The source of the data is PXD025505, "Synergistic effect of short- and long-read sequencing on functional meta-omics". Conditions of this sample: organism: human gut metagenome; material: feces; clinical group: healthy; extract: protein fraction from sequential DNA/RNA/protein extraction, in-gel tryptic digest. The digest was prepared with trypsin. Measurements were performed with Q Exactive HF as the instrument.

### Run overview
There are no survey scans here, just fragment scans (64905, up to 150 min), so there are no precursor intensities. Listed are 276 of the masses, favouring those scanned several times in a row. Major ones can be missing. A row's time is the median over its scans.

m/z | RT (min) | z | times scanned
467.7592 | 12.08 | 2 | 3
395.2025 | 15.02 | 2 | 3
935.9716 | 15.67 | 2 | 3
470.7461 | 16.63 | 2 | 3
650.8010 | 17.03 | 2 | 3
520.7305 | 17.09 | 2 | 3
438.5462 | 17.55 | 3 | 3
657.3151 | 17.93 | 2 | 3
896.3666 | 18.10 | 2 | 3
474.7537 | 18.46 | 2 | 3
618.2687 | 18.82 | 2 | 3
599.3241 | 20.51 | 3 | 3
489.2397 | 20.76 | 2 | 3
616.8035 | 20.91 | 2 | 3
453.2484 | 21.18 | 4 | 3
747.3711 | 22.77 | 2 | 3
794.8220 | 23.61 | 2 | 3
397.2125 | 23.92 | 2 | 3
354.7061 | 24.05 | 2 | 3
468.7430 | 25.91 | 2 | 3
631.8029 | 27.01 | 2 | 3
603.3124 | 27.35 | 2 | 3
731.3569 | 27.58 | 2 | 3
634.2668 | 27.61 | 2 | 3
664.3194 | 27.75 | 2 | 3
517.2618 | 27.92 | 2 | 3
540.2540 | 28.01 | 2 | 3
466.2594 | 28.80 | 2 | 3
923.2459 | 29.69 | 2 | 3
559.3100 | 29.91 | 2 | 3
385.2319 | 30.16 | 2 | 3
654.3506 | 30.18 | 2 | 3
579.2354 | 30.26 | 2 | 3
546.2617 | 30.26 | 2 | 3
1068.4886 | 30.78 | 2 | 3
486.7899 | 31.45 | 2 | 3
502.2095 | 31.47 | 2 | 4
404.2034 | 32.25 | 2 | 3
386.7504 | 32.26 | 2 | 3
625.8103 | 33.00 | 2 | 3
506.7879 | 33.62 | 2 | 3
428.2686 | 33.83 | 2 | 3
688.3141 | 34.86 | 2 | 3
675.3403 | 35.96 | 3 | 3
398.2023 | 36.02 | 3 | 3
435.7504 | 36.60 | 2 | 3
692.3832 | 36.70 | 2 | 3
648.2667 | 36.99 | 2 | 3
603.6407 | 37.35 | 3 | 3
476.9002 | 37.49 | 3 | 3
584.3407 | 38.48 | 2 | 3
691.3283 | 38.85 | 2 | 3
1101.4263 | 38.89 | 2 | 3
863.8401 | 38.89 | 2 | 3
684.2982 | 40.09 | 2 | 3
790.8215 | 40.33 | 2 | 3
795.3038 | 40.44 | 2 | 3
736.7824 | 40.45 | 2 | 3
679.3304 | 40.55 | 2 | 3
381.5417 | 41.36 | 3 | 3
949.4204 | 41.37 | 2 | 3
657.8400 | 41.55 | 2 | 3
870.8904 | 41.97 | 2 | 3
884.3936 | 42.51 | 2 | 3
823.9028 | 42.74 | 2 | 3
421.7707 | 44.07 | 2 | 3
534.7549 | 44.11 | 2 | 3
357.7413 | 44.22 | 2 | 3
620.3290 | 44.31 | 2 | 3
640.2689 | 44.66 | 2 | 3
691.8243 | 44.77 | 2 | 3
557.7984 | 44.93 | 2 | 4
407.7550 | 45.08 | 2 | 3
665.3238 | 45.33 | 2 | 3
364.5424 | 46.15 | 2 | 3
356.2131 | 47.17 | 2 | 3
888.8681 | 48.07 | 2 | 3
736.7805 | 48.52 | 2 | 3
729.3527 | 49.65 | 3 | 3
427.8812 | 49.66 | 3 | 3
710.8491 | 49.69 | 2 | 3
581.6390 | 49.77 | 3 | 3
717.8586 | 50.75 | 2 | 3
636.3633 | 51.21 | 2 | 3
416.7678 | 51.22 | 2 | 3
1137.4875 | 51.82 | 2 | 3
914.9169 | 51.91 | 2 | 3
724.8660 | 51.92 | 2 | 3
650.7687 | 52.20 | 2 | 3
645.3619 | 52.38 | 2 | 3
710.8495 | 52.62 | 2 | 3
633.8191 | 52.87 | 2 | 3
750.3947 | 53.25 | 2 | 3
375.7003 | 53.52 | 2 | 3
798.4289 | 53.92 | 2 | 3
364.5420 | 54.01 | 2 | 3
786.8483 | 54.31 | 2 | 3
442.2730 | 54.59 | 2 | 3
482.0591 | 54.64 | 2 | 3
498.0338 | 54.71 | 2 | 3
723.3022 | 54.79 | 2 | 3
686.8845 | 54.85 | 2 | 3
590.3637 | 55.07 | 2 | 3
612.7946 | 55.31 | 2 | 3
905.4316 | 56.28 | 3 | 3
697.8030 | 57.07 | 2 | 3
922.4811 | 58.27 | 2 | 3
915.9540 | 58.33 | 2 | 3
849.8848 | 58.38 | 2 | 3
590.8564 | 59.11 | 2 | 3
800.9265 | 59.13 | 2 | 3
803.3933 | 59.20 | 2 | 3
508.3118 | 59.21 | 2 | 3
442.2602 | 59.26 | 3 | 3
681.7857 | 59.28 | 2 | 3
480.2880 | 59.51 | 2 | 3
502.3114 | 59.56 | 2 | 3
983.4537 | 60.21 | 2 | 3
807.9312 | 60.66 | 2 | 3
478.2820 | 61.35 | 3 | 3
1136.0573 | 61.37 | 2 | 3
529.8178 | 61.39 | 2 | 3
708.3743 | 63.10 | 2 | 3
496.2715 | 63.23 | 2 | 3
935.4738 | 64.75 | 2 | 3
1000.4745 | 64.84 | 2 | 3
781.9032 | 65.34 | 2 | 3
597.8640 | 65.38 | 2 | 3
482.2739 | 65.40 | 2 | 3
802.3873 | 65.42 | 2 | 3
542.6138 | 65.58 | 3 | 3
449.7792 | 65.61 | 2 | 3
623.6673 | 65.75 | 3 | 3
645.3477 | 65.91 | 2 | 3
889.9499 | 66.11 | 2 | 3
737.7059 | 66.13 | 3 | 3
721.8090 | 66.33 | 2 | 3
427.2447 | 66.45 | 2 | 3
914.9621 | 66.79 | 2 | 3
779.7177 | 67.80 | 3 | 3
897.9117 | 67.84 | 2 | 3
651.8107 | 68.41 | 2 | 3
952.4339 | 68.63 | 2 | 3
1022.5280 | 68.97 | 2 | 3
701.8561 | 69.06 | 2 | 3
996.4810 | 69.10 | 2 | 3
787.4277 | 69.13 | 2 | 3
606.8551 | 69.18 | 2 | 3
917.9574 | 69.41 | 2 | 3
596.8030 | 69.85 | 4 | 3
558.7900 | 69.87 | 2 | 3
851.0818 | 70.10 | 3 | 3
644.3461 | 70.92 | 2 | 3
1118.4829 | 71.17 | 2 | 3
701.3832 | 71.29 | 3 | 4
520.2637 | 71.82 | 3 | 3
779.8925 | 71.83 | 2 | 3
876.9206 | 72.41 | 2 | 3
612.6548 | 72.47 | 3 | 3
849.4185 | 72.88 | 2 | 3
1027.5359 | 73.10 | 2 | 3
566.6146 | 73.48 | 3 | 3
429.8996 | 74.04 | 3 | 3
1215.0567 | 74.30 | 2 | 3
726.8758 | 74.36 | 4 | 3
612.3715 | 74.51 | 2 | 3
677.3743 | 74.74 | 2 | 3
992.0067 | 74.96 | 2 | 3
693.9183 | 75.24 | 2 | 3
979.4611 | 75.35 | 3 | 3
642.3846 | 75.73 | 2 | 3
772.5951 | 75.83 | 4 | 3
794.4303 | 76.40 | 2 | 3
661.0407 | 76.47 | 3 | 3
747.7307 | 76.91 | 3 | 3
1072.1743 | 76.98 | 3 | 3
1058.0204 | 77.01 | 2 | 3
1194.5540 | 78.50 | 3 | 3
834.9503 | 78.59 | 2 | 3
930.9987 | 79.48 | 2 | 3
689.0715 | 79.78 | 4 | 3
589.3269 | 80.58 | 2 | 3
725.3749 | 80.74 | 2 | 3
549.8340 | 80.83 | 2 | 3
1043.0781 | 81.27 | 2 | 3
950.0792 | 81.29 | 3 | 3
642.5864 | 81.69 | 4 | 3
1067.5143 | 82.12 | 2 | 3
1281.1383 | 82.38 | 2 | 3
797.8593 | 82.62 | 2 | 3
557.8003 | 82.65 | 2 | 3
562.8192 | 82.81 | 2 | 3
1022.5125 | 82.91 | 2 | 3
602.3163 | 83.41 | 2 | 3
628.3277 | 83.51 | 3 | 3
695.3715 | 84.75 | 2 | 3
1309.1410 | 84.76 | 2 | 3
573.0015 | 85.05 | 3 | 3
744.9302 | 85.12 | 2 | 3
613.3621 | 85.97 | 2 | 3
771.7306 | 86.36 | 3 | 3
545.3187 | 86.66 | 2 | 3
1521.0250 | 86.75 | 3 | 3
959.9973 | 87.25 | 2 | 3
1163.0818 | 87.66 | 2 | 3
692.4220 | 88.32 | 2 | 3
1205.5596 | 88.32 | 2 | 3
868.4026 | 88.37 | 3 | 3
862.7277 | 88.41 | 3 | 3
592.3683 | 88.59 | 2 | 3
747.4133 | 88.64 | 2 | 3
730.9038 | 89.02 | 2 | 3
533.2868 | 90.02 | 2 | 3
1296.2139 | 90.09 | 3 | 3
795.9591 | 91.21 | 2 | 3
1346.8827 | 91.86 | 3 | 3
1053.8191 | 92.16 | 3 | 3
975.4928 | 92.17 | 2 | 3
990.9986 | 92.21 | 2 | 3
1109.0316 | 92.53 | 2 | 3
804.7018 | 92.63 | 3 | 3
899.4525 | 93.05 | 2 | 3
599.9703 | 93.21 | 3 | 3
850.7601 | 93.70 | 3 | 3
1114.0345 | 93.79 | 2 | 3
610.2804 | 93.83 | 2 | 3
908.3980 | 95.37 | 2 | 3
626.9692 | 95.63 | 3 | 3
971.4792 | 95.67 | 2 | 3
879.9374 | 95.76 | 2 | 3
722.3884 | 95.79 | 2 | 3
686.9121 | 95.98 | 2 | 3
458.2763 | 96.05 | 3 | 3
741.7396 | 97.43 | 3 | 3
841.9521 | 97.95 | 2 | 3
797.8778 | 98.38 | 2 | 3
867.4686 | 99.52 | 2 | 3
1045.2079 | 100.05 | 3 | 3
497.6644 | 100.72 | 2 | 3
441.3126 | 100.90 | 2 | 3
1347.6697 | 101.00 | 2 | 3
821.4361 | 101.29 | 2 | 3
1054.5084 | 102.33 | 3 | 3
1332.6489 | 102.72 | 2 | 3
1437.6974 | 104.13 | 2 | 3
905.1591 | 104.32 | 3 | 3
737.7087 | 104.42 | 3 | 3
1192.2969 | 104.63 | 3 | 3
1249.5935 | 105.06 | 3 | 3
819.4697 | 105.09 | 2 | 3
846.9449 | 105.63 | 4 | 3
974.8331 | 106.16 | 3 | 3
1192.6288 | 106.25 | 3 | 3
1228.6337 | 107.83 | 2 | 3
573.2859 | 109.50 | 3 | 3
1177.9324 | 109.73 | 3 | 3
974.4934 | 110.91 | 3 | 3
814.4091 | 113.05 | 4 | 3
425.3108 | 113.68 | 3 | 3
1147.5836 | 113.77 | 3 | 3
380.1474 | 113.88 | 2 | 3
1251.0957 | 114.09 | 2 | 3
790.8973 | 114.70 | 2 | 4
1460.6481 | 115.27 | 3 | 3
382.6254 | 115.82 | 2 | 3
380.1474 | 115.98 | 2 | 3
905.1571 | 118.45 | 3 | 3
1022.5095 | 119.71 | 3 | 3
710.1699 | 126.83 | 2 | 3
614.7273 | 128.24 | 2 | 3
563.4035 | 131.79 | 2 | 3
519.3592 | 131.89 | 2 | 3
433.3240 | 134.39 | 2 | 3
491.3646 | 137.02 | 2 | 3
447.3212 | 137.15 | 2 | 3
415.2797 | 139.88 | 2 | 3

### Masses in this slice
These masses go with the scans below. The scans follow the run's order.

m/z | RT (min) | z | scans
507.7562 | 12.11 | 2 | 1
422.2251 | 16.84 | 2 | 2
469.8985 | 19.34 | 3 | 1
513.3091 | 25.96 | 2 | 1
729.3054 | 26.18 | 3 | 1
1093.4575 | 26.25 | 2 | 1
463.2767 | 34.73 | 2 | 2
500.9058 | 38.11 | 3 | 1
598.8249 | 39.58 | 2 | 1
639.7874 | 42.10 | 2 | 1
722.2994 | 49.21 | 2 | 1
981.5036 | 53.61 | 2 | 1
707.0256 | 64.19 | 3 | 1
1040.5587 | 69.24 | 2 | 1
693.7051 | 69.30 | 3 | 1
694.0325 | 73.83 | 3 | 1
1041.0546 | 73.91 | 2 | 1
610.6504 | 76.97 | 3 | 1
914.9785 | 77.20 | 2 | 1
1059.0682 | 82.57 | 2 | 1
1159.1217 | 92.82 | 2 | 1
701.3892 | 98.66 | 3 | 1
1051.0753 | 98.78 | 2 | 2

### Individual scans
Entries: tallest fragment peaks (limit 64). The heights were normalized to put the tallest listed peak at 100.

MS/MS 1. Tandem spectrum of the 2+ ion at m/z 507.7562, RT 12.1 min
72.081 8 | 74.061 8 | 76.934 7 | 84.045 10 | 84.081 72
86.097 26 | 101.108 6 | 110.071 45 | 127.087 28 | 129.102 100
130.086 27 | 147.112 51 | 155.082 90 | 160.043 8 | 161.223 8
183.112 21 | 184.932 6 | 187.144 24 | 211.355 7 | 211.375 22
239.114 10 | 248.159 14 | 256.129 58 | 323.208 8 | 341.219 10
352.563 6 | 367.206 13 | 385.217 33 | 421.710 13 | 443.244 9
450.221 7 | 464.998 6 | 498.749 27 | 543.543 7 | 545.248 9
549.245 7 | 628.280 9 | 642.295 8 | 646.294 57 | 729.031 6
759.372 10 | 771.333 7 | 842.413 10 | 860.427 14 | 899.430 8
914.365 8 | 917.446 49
First choice: PGTLTC[Carbamidomethyl]HTK
Assignment confidence: 99%
Ion assignments:
y1	147.112
y2	248.159
y3	385.217
y4	545.248
y5	646.294
y6	759.372
y7	860.427
y8	917.446
b2	155.082
b3	256.129
y1-18	129.102
y1-17	130.086
y3-18	367.206
y5-18	628.280
y7-18	842.413
y7-18(2+)	421.710
y8-18	899.430
y8-18(2+)	450.221
a2	127.087
parent-18(2+)	498.749
int. HT	239.114
imm. T	74.061
imm. K-17	84.081
imm. L/I	86.097
imm. K	101.108
imm. H	110.071

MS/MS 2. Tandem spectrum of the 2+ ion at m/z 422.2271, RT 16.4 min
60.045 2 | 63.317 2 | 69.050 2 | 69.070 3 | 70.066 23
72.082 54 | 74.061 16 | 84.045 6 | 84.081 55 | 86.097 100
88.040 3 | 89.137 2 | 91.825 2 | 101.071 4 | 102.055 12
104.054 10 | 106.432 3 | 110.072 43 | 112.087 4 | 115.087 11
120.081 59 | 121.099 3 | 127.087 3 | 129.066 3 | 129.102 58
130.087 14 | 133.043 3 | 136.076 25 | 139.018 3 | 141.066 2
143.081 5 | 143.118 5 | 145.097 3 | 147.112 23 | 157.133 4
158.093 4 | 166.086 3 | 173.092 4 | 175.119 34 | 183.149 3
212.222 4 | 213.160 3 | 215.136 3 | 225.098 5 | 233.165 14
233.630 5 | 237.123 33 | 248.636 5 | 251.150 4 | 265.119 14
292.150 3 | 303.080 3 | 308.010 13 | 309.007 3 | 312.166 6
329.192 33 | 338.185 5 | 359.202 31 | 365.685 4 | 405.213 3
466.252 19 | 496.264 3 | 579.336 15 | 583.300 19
First choice: TYLHPGR
Assignment confidence: 90%
Ion assignments:
y1	175.119
y3	329.192
y4	466.252
y4(2+)	233.630
y5	579.336
b2	265.119
y1-17	158.093
y3-17	312.166
a1	74.061
a2	237.123
int. LH	251.150
imm. P	70.066
imm. L/I	86.097
imm. H	110.072
imm. R-17	112.087
imm. Y	136.076

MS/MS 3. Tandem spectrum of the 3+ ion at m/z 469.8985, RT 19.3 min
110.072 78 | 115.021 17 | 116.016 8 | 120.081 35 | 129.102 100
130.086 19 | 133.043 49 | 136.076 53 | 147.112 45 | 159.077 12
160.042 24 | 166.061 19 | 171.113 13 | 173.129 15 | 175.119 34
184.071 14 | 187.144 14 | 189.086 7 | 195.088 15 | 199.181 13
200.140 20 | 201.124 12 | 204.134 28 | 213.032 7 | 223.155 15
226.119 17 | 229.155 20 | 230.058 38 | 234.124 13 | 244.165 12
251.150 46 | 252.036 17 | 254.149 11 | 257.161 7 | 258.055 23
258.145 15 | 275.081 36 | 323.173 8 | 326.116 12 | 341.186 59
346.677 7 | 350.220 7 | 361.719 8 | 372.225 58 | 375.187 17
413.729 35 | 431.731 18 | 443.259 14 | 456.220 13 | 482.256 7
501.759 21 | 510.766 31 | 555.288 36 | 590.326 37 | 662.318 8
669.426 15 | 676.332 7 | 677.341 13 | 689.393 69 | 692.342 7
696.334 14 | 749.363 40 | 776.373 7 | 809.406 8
First choice: C[Carbamidomethyl]NIGTIGHVDHGK
Assignment confidence: 99%
Ion assignments:
y1	147.112
y2	204.134
y4	456.220
y5	555.288
y6	692.342
y6(2+)	346.677
y7	749.363
y7(2+)	375.187
y8(2+)	431.731
y9(2+)	482.256
y10(2+)	510.766
b2	275.081
y1-18	129.102
y1-17	130.086
y10-18(2+)	501.759
b2-17	258.055
a1	133.043
imm. H	110.072

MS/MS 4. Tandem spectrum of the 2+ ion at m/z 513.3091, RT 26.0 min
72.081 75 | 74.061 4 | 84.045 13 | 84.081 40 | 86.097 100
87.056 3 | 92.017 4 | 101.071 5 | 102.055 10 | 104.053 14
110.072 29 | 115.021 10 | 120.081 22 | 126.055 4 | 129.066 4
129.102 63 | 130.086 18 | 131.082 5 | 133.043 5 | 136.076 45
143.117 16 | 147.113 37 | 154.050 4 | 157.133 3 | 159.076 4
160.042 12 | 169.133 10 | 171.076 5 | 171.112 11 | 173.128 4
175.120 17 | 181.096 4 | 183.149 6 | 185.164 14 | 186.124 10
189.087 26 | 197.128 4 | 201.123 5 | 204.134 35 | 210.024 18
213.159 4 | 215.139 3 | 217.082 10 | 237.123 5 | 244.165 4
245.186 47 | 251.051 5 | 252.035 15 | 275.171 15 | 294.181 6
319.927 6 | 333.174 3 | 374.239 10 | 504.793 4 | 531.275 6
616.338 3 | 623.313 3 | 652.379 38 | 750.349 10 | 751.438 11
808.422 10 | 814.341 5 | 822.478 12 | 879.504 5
First choice: RVPLADVAGK
Assignment confidence: 60%
Ion assignments:
y1	147.113
y2	204.134
y3	275.171
y4	374.239
b6	652.379
b7	751.438
b8	822.478
b9	879.504
y1-18	129.102
y1-17	130.086
y2-18	186.124
parent-17(2+)	504.793
imm. V	72.081
imm. K-17	84.081
imm. L/I	86.097

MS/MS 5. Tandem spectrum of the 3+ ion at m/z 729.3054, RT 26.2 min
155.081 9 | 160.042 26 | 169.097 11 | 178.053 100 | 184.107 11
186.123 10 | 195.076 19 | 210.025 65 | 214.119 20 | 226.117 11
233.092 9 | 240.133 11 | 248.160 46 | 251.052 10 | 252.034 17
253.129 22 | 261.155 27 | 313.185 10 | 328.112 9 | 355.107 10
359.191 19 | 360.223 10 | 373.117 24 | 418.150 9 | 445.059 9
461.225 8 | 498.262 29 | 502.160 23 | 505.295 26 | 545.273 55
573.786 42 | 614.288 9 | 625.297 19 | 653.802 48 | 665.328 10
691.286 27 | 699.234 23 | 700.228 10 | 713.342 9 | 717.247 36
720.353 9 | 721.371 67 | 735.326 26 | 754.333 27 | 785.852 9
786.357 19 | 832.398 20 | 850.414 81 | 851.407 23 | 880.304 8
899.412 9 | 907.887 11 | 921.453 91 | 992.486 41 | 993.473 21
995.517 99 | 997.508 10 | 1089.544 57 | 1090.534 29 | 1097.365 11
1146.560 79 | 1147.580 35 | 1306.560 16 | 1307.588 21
First choice: NPC[Carbamidomethyl]DETYC[Carbamidomethyl]GPAAESEKETK
Assignment confidence: 99%
Ion assignments:
y2	248.160
y4	505.295
y6	721.371
y7	850.414
y8	921.453
y8(2+)	461.225
y9	992.486
y10	1089.544
y10(2+)	545.273
y11	1146.560
y11(2+)	573.786
y12(2+)	653.802
y13(2+)	735.326
y14(2+)	785.852
y16(2+)	907.887
y18(3+)	691.286
b6	717.247
b7	880.304
b9	1097.365
y3-18	359.191
y7-18	832.398
b2-17	195.076
b3-17	355.107
b6-18	699.234
b6-17	700.228
a2	184.107
int. GP	155.081
int. PA	169.097
int. GPA	226.117
int. PAA	240.133
int. PC[Carbamidomethyl]D	373.117
int. PC[Carbamidomethyl]DE	502.160

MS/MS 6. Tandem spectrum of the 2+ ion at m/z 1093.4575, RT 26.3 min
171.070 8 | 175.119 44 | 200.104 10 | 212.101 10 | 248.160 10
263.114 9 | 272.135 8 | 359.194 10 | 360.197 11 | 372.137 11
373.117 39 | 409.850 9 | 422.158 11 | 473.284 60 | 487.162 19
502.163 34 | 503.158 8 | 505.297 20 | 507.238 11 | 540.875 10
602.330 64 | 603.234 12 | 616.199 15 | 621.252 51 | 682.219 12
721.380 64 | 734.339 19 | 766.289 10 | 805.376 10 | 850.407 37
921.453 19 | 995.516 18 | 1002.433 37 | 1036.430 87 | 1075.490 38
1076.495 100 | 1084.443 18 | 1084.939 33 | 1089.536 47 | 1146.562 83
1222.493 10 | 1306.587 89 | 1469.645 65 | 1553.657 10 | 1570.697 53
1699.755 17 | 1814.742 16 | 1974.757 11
Same neutral mass as scan 5, at another charge and at about the same time. Shared peaks include scan 5's y2, y4, y6, y7, y8, y10 and y11.
First choice: NPC[Carbamidomethyl]DETYC[Carbamidomethyl]GPAAESEKETK
Assignment confidence: 99%
Ion assignments:
y2	248.160
y4	505.297
y6	721.380
y7	850.407
y8	921.453
y10	1089.536
y11	1146.562
y12	1306.587
y13	1469.645
y14	1570.697
y15	1699.755
y16	1814.742
y18(2+)	1036.430
b2	212.101
b3	372.137
b4	487.162
b5	616.199
y3-18	359.194
y14-17	1553.657
parent-18(2+)	1084.443
parent-17(2+)	1084.939
int. PC[Carbamidomethyl]D	373.117

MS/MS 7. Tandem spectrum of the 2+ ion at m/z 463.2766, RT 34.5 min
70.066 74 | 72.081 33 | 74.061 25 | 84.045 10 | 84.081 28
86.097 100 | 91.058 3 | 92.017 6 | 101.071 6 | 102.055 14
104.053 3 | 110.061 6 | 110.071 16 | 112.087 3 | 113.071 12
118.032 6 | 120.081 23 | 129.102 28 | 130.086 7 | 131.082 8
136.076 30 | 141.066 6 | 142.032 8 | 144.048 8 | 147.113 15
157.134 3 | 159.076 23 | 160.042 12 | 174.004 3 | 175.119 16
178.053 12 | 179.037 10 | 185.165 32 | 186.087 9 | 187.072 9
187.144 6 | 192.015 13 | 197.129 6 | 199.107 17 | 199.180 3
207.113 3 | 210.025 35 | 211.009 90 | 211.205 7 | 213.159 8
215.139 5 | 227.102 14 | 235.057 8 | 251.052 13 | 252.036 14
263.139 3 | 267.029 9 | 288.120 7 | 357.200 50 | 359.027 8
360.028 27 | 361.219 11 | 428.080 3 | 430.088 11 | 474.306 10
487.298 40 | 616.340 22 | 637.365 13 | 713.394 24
First choice: LVPEGIAAR
Assignment confidence: 90%
Ion assignments:
y1	175.119
y5	487.298
y6	616.340
y7	713.394
y7(2+)	357.200
b2	213.159
a2	185.165
imm. P	70.066
imm. V	72.081
imm. E-18	84.045
imm. L/I	86.097
imm. E	102.055
imm. R-17	112.087

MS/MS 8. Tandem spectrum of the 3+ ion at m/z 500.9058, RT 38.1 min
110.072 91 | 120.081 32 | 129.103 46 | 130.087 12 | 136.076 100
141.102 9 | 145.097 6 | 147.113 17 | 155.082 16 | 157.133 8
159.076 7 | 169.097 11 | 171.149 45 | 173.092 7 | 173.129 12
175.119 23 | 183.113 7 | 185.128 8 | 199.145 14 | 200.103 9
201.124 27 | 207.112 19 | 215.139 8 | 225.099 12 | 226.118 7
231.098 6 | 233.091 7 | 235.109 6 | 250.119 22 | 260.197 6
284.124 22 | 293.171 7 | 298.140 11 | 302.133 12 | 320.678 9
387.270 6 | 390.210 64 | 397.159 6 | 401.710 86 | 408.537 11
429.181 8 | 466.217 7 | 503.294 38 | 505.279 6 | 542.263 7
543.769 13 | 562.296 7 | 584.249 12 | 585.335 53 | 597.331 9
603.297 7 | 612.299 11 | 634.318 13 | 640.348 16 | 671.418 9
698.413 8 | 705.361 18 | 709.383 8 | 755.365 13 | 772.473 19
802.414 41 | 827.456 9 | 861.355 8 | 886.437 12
First choice: NYHSLMDHLGTGR
Assignment confidence: 99%
Ion assignments:
y1	175.119
y4	390.210
y5	503.294
y6	640.348
y6(2+)	320.678
y7	755.365
y10(2+)	543.769
y11(2+)	612.299
y11(3+)	408.537
b7	861.355
y11-18(2+)	603.297
b3-18	397.159
a2	250.119
imm. H	110.072
imm. Y	136.076

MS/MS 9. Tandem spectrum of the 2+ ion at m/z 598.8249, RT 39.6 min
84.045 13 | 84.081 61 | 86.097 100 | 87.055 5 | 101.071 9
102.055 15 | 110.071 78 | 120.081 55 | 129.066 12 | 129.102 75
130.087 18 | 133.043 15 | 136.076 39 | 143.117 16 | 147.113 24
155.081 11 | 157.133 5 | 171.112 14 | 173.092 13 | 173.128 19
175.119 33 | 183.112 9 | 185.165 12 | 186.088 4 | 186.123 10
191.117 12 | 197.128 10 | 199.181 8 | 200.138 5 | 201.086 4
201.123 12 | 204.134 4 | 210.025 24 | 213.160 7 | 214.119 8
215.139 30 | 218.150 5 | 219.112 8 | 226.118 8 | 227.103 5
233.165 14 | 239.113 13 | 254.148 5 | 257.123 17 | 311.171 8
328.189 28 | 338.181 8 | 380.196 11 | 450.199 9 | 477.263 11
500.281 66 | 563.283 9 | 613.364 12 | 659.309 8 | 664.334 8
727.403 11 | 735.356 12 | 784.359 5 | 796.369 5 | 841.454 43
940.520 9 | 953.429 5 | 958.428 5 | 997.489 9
First choice: AGAGVNNIPLDR
Assignment confidence: 99%
Ion assignments:
y1	175.119
y4	500.281
y5	613.364
y6	727.403
y7	841.454
y8	940.520
b2	129.066
b4	257.123
b4-18	239.113
b5-18	338.181
a2	101.071
int. GAG	186.088
imm. L/I	86.097
imm. N	87.055

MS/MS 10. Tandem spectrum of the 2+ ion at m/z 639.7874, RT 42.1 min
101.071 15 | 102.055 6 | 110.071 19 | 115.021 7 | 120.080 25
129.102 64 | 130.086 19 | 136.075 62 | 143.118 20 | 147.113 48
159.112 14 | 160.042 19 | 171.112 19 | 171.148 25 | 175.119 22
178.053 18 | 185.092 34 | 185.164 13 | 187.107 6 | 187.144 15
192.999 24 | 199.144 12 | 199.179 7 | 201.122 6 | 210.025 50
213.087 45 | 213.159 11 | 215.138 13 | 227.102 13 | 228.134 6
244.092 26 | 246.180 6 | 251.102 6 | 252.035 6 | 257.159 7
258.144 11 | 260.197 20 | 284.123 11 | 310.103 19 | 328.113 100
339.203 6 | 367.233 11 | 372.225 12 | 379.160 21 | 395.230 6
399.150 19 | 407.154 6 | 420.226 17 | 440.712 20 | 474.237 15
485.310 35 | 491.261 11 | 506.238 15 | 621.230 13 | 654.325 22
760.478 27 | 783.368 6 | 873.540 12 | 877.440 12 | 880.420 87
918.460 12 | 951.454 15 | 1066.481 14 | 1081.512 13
First choice: DPDAPEYAC[Carbamidomethyl]IK
Assignment confidence: 99%
Ion assignments:
y1	147.113
y2	260.197
y3	420.226
y4	491.261
y5	654.325
y6	783.368
y7	880.420
y7(2+)	440.712
y8	951.454
y9	1066.481
b2	213.087
b3	328.113
b4	399.150
y1-18	129.102
y1-17	130.086
y4-17	474.237
b3-18	310.103
a2	185.092
int. PE	227.102
int. PDA	284.123
int. PEYAC[Carbamidomethyl]	621.230
imm. E	102.055
imm. Y	136.075

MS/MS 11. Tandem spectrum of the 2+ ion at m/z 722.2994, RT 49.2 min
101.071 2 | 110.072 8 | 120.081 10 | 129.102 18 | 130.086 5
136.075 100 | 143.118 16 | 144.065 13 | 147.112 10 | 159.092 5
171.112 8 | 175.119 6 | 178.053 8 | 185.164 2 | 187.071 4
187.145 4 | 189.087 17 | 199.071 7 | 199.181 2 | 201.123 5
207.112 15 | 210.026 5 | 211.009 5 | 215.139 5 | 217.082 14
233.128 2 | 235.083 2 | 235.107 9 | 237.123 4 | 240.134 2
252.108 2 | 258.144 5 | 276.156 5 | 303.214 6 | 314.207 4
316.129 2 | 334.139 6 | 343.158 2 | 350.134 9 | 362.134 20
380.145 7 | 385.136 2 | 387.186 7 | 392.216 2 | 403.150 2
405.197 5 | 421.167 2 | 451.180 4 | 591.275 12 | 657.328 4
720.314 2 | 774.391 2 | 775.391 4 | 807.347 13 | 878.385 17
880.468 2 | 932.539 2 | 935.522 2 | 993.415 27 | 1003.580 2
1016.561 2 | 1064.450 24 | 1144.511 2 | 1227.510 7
First choice: DTYADASEWEEK
Assignment confidence: 99%
Ion assignments:
y1	147.112
y2	276.156
y3	405.197
y4	591.275
y5	720.314
y6	807.347
y7	878.385
y8	993.415
y9	1064.450
y10	1227.510
b2	217.082
b3	380.145
b4	451.180
y1-18	129.102
y1-17	130.086
y2-18	258.144
y3-18	387.186
b2-18	199.071
b3-18	362.134
a2	189.087
int. AD	187.071
int. YA-28	207.112
int. YA	235.107
int. EW	316.129
int. YAD	350.134
int. YADA	421.167
imm. Y	136.075
imm. W	159.092

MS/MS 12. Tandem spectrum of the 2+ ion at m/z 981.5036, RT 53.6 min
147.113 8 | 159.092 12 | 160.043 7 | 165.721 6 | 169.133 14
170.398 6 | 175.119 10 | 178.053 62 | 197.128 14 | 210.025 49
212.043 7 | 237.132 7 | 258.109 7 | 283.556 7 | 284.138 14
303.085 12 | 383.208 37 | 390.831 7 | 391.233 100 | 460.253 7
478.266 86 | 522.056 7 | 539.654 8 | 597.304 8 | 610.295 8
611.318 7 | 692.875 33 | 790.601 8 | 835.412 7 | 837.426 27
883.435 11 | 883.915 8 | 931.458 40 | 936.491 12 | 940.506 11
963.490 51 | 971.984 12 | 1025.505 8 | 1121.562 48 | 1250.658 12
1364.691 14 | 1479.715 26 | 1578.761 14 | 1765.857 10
First choice: VPWVDDKGQVQVNTGYR at M+1
Assignment confidence: 99%
Ion assignments:
y1	175.119
y5	610.295
y7	837.426
y8	936.491
y10	1121.562
y12	1364.691
y13	1479.715
y16(2+)	931.458
b2	197.128
b3	383.208
b5	597.304
b9	1025.505
a2	169.133
parent-18(2+)	971.984
imm. W	159.092

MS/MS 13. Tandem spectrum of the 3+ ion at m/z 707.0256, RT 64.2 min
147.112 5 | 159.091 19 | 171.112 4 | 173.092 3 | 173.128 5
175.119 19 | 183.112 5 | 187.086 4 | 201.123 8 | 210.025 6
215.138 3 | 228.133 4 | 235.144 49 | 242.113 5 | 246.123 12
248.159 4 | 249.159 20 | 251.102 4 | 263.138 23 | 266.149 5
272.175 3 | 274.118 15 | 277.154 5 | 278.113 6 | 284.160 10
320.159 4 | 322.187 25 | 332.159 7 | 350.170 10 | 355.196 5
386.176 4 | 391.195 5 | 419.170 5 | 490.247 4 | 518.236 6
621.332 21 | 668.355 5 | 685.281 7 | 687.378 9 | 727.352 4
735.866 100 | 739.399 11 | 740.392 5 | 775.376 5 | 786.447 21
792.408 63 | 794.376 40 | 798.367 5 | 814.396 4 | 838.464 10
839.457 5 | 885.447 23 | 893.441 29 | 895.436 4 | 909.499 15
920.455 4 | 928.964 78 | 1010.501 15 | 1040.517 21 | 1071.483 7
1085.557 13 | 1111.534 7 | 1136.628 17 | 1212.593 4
First choice: VYSWIGGDRPSDVGAAALER
Assignment confidence: 99%
Ion assignments:
y1	175.119
y7	687.378
y8	786.447
y11	1085.557
y12(2+)	621.332
y15(2+)	735.866
y16(2+)	792.408
y17(2+)	885.447
y18(2+)	928.964
y19(2+)	1010.501
b2	263.138
b3	350.170
y15-17(2+)	727.352
y18-17(2+)	920.455
b3-18	332.159
b4-18	518.236
a2	235.144
int. IG	171.112
int. IGG	228.133
int. SW-28	246.123
int. YS	251.102
int. SW	274.118
int. GGDR	386.176
imm. W	159.091

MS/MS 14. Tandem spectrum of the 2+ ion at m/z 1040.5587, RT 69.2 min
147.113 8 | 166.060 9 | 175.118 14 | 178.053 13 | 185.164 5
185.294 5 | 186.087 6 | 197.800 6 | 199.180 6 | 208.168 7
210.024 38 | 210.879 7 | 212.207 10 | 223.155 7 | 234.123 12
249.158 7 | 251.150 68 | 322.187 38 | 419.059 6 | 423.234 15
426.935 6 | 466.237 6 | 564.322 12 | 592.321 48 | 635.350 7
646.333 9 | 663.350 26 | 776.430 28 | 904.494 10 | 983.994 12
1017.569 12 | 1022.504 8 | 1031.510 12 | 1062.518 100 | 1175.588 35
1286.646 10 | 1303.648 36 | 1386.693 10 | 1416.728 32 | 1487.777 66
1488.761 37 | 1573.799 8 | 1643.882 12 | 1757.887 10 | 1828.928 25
First choice: LHANGVAIQLPIGQEDTFR at M+1
Assignment confidence: 99%
Ion assignments:
y1	175.118
y3	423.234
y9	1062.518
y10	1175.588
y11	1303.648
y12	1416.728
y13	1487.777
y15	1643.882
y17	1828.928
b2	251.150
b3	322.187
b6	592.321
b7	663.350
b8	776.430
b9	904.494
b10	1017.569
b17	1757.887
y11-17	1286.646
b7-17	646.333
a2	223.155
a6	564.322
int. AN	186.087

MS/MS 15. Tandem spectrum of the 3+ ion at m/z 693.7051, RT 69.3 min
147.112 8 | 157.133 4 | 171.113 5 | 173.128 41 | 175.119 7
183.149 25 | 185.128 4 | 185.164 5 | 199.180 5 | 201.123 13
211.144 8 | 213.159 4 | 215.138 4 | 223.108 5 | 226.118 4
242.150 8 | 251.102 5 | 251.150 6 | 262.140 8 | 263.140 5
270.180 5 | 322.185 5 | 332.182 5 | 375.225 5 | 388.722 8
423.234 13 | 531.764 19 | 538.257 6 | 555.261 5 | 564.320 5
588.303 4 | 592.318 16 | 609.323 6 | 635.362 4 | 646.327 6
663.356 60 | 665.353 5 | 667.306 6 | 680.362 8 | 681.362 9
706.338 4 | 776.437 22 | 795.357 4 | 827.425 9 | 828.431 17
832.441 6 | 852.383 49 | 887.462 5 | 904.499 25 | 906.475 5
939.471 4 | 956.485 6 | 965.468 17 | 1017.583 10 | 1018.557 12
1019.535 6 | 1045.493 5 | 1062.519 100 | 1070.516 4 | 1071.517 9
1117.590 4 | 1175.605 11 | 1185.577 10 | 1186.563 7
First choice: LHANGVAIQLPIGQEDTFR
Assignment confidence: 99%
Ion assignments:
y1	175.119
y3	423.234
y4	538.257
y5	667.306
y6	795.357
y7	852.383
y8	965.468
y9	1062.519
y9(2+)	531.764
y10	1175.605
y10(2+)	588.303
b2	251.150
b3	322.185
b6	592.318
b7	663.356
b7(2+)	332.182
b8	776.437
b8(2+)	388.722
b9	904.499
b10	1017.583
y9-17	1045.493
y17-17(2+)	906.475
b7-17	646.327
b9-17	887.462
a6	564.320
a7	635.362
int. AI-28	157.133
int. VA	171.113
int. LP-28	183.149
int. AI	185.128
int. LP	211.144
int. IQ	242.150
Another precursor seems to contribute: SLNNQFASFIDK (2+, m/z 692.35): y1 147.112, b2 201.123, y2 262.140, y3 375.225, y5 609.323, y6 680.362, y7 827.425

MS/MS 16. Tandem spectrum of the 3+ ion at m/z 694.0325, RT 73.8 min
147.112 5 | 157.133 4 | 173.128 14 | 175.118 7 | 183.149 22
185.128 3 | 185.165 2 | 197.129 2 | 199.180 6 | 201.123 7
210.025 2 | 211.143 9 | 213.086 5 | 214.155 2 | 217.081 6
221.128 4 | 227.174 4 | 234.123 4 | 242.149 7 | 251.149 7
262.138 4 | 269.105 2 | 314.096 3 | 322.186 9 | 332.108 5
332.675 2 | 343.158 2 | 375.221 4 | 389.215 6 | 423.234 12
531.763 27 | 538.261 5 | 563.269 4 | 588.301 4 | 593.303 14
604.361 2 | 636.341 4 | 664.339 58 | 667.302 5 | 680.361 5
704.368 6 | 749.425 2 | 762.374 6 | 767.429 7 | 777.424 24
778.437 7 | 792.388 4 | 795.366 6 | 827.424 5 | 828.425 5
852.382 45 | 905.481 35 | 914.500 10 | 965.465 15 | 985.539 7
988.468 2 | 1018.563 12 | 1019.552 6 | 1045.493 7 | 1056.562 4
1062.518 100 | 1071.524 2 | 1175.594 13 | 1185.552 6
Compared with scan 15, this peptide measures about 0.98 Da heavier. Shared peaks include that scan's y5, y6, y7, y8, y9, y9(2+), y10 and y10(2+). Moved by the same mass, divided by the ion's charge: scan 15's b6 to 593.303, b7 to 664.339, b7(2+) to 332.675, b8 to 777.424, b8(2+) to 389.215.
First choice: LHAN[Deamidated]GVAIQLPIGQEDTFR
Assignment confidence: 95%
Ion assignments:
y1	175.118
y3	423.234
y4	538.261
y5	667.302
y6	795.366
y7	852.382
y8	965.465
y9	1062.518
y9(2+)	531.763
y10	1175.594
y10(2+)	588.301
b2	251.149
b3	322.186
b6	593.303
b7	664.339
b7(2+)	332.675
b8	777.424
b8(2+)	389.215
b9	905.481
b10	1018.563
y9-17	1045.493
a7	636.341
a8	749.425
int. AI-28	157.133
int. LP-28	183.149
int. AI	185.128
int. LP	211.143
int. IQ-28	214.155
int. DT	217.081
int. IQ	242.149
int. AN[Deamidated]GV	343.158

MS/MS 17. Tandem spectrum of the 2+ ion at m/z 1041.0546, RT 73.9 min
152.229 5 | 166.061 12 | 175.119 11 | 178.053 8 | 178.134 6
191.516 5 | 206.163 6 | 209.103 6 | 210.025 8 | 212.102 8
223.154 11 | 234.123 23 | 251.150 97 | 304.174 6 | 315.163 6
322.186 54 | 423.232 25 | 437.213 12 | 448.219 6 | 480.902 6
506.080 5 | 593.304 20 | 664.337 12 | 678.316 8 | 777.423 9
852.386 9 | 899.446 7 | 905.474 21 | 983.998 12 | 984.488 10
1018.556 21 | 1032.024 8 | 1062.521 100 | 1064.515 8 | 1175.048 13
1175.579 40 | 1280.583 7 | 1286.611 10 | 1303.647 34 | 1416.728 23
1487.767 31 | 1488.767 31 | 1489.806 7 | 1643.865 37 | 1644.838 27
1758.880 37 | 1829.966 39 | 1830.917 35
First choice: LHAN[Deamidated]GVAIQLPIGQEDTFR at M+1
Assignment confidence: 90%
Ion assignments:
y1	175.119
y3	423.232
y7	852.386
y9	1062.521
y11	1303.647
y12	1416.728
y13	1487.767
y15	1643.865
y17	1829.966
y18(2+)	983.998
b2	251.150
b3	322.186
b4	437.213
b6	593.304
b7	664.337
b8	777.423
b9	905.474
b10	1018.556
b17	1758.880
b3-18	304.174
a2	223.154
parent-17(2+)	1032.024
int. HA	209.103
y13 iso1	1488.767

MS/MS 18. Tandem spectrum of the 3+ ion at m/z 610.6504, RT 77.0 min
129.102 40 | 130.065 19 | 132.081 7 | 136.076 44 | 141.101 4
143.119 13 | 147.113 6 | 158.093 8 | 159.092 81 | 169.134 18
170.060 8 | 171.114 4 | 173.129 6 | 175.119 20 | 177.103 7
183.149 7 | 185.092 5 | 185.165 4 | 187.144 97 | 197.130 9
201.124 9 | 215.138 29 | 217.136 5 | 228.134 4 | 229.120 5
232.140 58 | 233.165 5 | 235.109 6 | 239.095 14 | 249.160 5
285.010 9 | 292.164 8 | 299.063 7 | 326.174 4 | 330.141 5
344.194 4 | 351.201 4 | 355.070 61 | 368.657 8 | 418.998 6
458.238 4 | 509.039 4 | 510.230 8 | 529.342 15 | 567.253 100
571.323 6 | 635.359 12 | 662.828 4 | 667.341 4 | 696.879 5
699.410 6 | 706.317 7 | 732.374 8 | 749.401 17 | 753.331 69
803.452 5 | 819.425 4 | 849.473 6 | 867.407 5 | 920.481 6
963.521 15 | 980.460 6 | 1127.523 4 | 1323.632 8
First choice: TIYKPVFNLWGYDGR at M+1
Assignment confidence: 99%
Ion assignments:
y1	175.119
y2	232.140
y4	510.230
y5	567.253
y6	753.331
y8	980.460
y9	1127.523
y11	1323.632
b2	215.138
b7	849.473
b8	963.521
y1-17	158.093
y3-17	330.141
y6-17(2+)	368.657
b2-18	197.130
a2	187.144
int. NL	228.134
int. YK	292.164
int. PVF	344.194
int. PVFN	458.238
int. PVFNL	571.323
imm. Y	136.076
imm. W	159.092

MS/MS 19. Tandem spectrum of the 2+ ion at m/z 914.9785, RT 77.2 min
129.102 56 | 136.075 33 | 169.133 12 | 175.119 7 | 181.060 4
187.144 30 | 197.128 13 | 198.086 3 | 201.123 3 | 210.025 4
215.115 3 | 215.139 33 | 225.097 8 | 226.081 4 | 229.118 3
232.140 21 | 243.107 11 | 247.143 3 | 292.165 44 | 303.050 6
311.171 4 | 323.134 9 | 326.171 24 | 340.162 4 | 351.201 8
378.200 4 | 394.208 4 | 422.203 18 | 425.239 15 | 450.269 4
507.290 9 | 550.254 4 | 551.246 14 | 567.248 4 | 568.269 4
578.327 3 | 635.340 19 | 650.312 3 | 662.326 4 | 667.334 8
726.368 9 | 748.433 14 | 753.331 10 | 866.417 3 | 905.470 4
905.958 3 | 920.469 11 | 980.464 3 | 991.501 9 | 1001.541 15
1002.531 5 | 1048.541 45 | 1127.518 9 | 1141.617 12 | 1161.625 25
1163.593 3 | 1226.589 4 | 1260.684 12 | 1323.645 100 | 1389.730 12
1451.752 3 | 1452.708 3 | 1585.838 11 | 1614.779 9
First choice: TIYKPVFNLWGYDGR
Assignment confidence: 90%
Ion assignments:
y1	175.119
y2	232.140
y5	567.248
y6	753.331
y7	866.417
y8	980.464
y9	1127.518
y10	1226.589
y11	1323.645
y11(2+)	662.326
y12	1451.752
y12(2+)	726.368
y13	1614.779
b2	215.139
b3	378.200
b7(2+)	425.239
y2-17	215.115
b2-18	197.128
a2	187.144
parent-18(2+)	905.958
int. VF	247.143
int. YK	292.165
imm. Y	136.075
Another precursor seems to contribute: QNPVEVIGAGDIGAGVGFK (2+, m/z 914.48): b2 243.107, b3 340.162, y3 351.201, y4 450.269, y5 507.290, b5 568.269, y6 578.327, y8 748.433, y12 1048.541, y13 1161.625, y14 1260.684, y15 1389.730

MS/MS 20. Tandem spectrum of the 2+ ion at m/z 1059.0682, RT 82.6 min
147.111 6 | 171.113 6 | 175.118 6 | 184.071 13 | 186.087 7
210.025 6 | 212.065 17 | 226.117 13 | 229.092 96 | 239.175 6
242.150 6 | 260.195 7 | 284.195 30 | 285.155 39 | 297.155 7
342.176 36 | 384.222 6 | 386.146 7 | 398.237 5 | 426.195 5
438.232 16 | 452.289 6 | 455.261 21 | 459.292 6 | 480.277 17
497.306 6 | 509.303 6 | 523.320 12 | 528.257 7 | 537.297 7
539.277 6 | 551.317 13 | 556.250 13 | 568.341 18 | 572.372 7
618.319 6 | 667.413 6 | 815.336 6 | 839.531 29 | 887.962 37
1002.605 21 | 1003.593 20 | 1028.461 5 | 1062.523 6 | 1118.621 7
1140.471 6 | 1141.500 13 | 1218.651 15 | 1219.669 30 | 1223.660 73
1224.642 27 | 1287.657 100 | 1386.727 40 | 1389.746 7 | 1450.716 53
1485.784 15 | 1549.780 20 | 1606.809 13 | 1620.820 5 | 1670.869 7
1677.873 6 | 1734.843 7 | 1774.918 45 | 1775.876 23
First choice: IGLVNAVYPQAELM[Oxidation]ENVLK
Assignment confidence: 99%
Ion assignments:
y1	147.111
y2	260.195
y11	1287.657
y12	1450.716
y13	1549.780
y14	1620.820
b2	171.113
b3	284.195
b5	497.306
b6	568.341
b7	667.413
y11-64	1223.660
y13-64	1485.784
y15-64	1670.869
b5-17	480.277
b6-17	551.317
int. VNA	285.155
int. PQA	297.155
int. GLVN	384.222
int. LVNA	398.237
int. PQAE	426.195
int. PQAEL	539.277

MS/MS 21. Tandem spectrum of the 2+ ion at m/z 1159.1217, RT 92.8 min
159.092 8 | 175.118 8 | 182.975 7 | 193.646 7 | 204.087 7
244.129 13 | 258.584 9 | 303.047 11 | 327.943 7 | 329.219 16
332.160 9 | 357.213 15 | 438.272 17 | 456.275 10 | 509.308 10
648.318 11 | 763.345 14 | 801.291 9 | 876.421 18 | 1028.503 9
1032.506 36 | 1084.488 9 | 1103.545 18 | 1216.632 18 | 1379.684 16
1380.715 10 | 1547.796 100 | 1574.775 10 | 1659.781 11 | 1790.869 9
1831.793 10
First choice: SVGIVANQPAYLAGVLDIDASDK at M+1
Assignment confidence: 70%
Other contenders: SVGIVAN[Deamidated]QPAYLAGVLDIDASDK 15%
The extra dalton could be deamidation or an isotope peak.
Ion assignments (top candidate):
y6	648.318
y7	763.345
y8	876.421
y10	1032.506
y11	1103.545
y12	1216.632
y13	1379.684
y15	1547.796
b3	244.129
b4	357.213
b5	456.275
b5-18	438.272
b6-18	509.308
a4	329.219
int. PAY	332.160

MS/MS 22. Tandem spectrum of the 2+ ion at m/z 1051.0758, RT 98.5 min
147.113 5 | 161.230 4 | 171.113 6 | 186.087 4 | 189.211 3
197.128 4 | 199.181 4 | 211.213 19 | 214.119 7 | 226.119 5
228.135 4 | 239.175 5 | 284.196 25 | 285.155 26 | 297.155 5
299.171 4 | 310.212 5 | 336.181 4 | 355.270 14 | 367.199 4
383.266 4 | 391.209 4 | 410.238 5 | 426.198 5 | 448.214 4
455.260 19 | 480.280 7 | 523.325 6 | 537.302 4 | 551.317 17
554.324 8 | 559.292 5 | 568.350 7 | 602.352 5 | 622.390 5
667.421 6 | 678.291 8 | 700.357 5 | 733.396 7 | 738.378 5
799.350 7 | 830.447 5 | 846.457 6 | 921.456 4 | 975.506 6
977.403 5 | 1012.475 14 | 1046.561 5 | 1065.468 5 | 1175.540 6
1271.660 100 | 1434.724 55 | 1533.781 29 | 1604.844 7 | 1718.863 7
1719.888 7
Relative to scan 20, the neutral mass is about 15.98 Da lighter. Shared peaks include scan 20's b2, b3, b6, b7 and y1. Shifted by that mass: that scan's y11 to 1271.660, y12 to 1434.724, y13 to 1533.781, y14 to 1604.844.
First choice: IGLVNAVYPQAELMENVLK
Assignment confidence: 99%
Ion assignments:
y1	147.113
y5	602.352
y6	733.396
y8	975.506
y9	1046.561
y11	1271.660
y12	1434.724
y13	1533.781
y14	1604.844
y15	1718.863
b2	171.113
b3	284.196
b4	383.266
b6	568.350
b7	667.421
b5-17	480.280
b6-17	551.317
a4	355.270
int. NA	186.087
int. VN	214.119
int. PQ	226.119
int. VNA	285.155
int. PQA	297.155
int. PQAE	426.198

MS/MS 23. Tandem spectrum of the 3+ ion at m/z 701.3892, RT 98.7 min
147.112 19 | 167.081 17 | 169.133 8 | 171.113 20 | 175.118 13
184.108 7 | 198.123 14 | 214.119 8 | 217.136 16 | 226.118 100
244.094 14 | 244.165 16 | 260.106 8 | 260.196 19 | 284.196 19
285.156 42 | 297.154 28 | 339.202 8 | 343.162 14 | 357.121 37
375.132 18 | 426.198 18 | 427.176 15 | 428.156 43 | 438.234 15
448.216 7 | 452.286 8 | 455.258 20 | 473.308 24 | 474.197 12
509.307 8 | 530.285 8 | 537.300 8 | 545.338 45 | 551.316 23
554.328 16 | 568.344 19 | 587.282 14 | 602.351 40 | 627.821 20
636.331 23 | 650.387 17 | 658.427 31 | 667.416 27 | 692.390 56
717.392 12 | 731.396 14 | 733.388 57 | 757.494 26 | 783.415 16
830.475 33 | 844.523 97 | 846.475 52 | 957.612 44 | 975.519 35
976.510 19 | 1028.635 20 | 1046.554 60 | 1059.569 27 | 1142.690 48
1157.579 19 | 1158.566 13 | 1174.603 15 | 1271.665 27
First choice: IGLVNAVYPQAELMENVLK at M+1
Assignment confidence: 99%
Ion assignments:
y1	147.112
y2	260.196
y4	473.308
y5	602.351
y6	733.388
y7	846.475
y8	975.519
y9	1046.554
y10	1174.603
y11	1271.665
y11(2+)	636.331
b2	171.113
b3	284.196
b6	568.344
b7	667.416
b8	830.475
y10-17	1157.579
y11-17(2+)	627.821
b6-17	551.316
b7-17	650.387
int. VNA	285.156
int. PQA	297.154
int. ENV	343.162
int. MEN-18	357.121
int. MEN	375.132
int. PQAE	426.198
int. NAVY	448.216

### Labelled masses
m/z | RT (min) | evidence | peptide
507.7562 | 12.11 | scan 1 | PGTLTC[Carbamidomethyl]HTK
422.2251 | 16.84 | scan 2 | TYLHPGR
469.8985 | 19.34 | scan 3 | C[Carbamidomethyl]NIGTIGHVDHGK
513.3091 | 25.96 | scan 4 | RVPLADVAGK (uncertain)
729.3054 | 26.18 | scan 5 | NPC[Carbamidomethyl]DETYC[Carbamidomethyl]GPAAESEKETK
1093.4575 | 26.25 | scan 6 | NPC[Carbamidomethyl]DETYC[Carbamidomethyl]GPAAESEKETK
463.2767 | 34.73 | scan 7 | LVPEGIAAR
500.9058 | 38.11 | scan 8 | NYHSLMDHLGTGR
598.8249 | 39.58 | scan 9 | AGAGVNNIPLDR
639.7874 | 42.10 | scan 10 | DPDAPEYAC[Carbamidomethyl]IK
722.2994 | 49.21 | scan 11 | DTYADASEWEEK
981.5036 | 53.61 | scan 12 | VPWVDDKGQVQVNTGYR at M+1
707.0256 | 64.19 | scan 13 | VYSWIGGDRPSDVGAAALER
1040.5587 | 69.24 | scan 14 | LHANGVAIQLPIGQEDTFR at M+1
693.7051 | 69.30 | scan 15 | LHANGVAIQLPIGQEDTFR
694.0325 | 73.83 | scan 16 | LHAN[Deamidated]GVAIQLPIGQEDTFR
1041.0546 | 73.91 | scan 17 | LHAN[Deamidated]GVAIQLPIGQEDTFR at M+1
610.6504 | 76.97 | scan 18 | TIYKPVFNLWGYDGR at M+1
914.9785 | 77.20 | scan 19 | TIYKPVFNLWGYDGR
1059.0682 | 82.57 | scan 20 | IGLVNAVYPQAELM[Oxidation]ENVLK
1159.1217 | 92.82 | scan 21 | SVGIVANQPAYLAGVLDIDASDK at M+1 (uncertain)
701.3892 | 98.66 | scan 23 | IGLVNAVYPQAELMENVLK at M+1
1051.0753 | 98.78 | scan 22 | IGLVNAVYPQAELMENVLK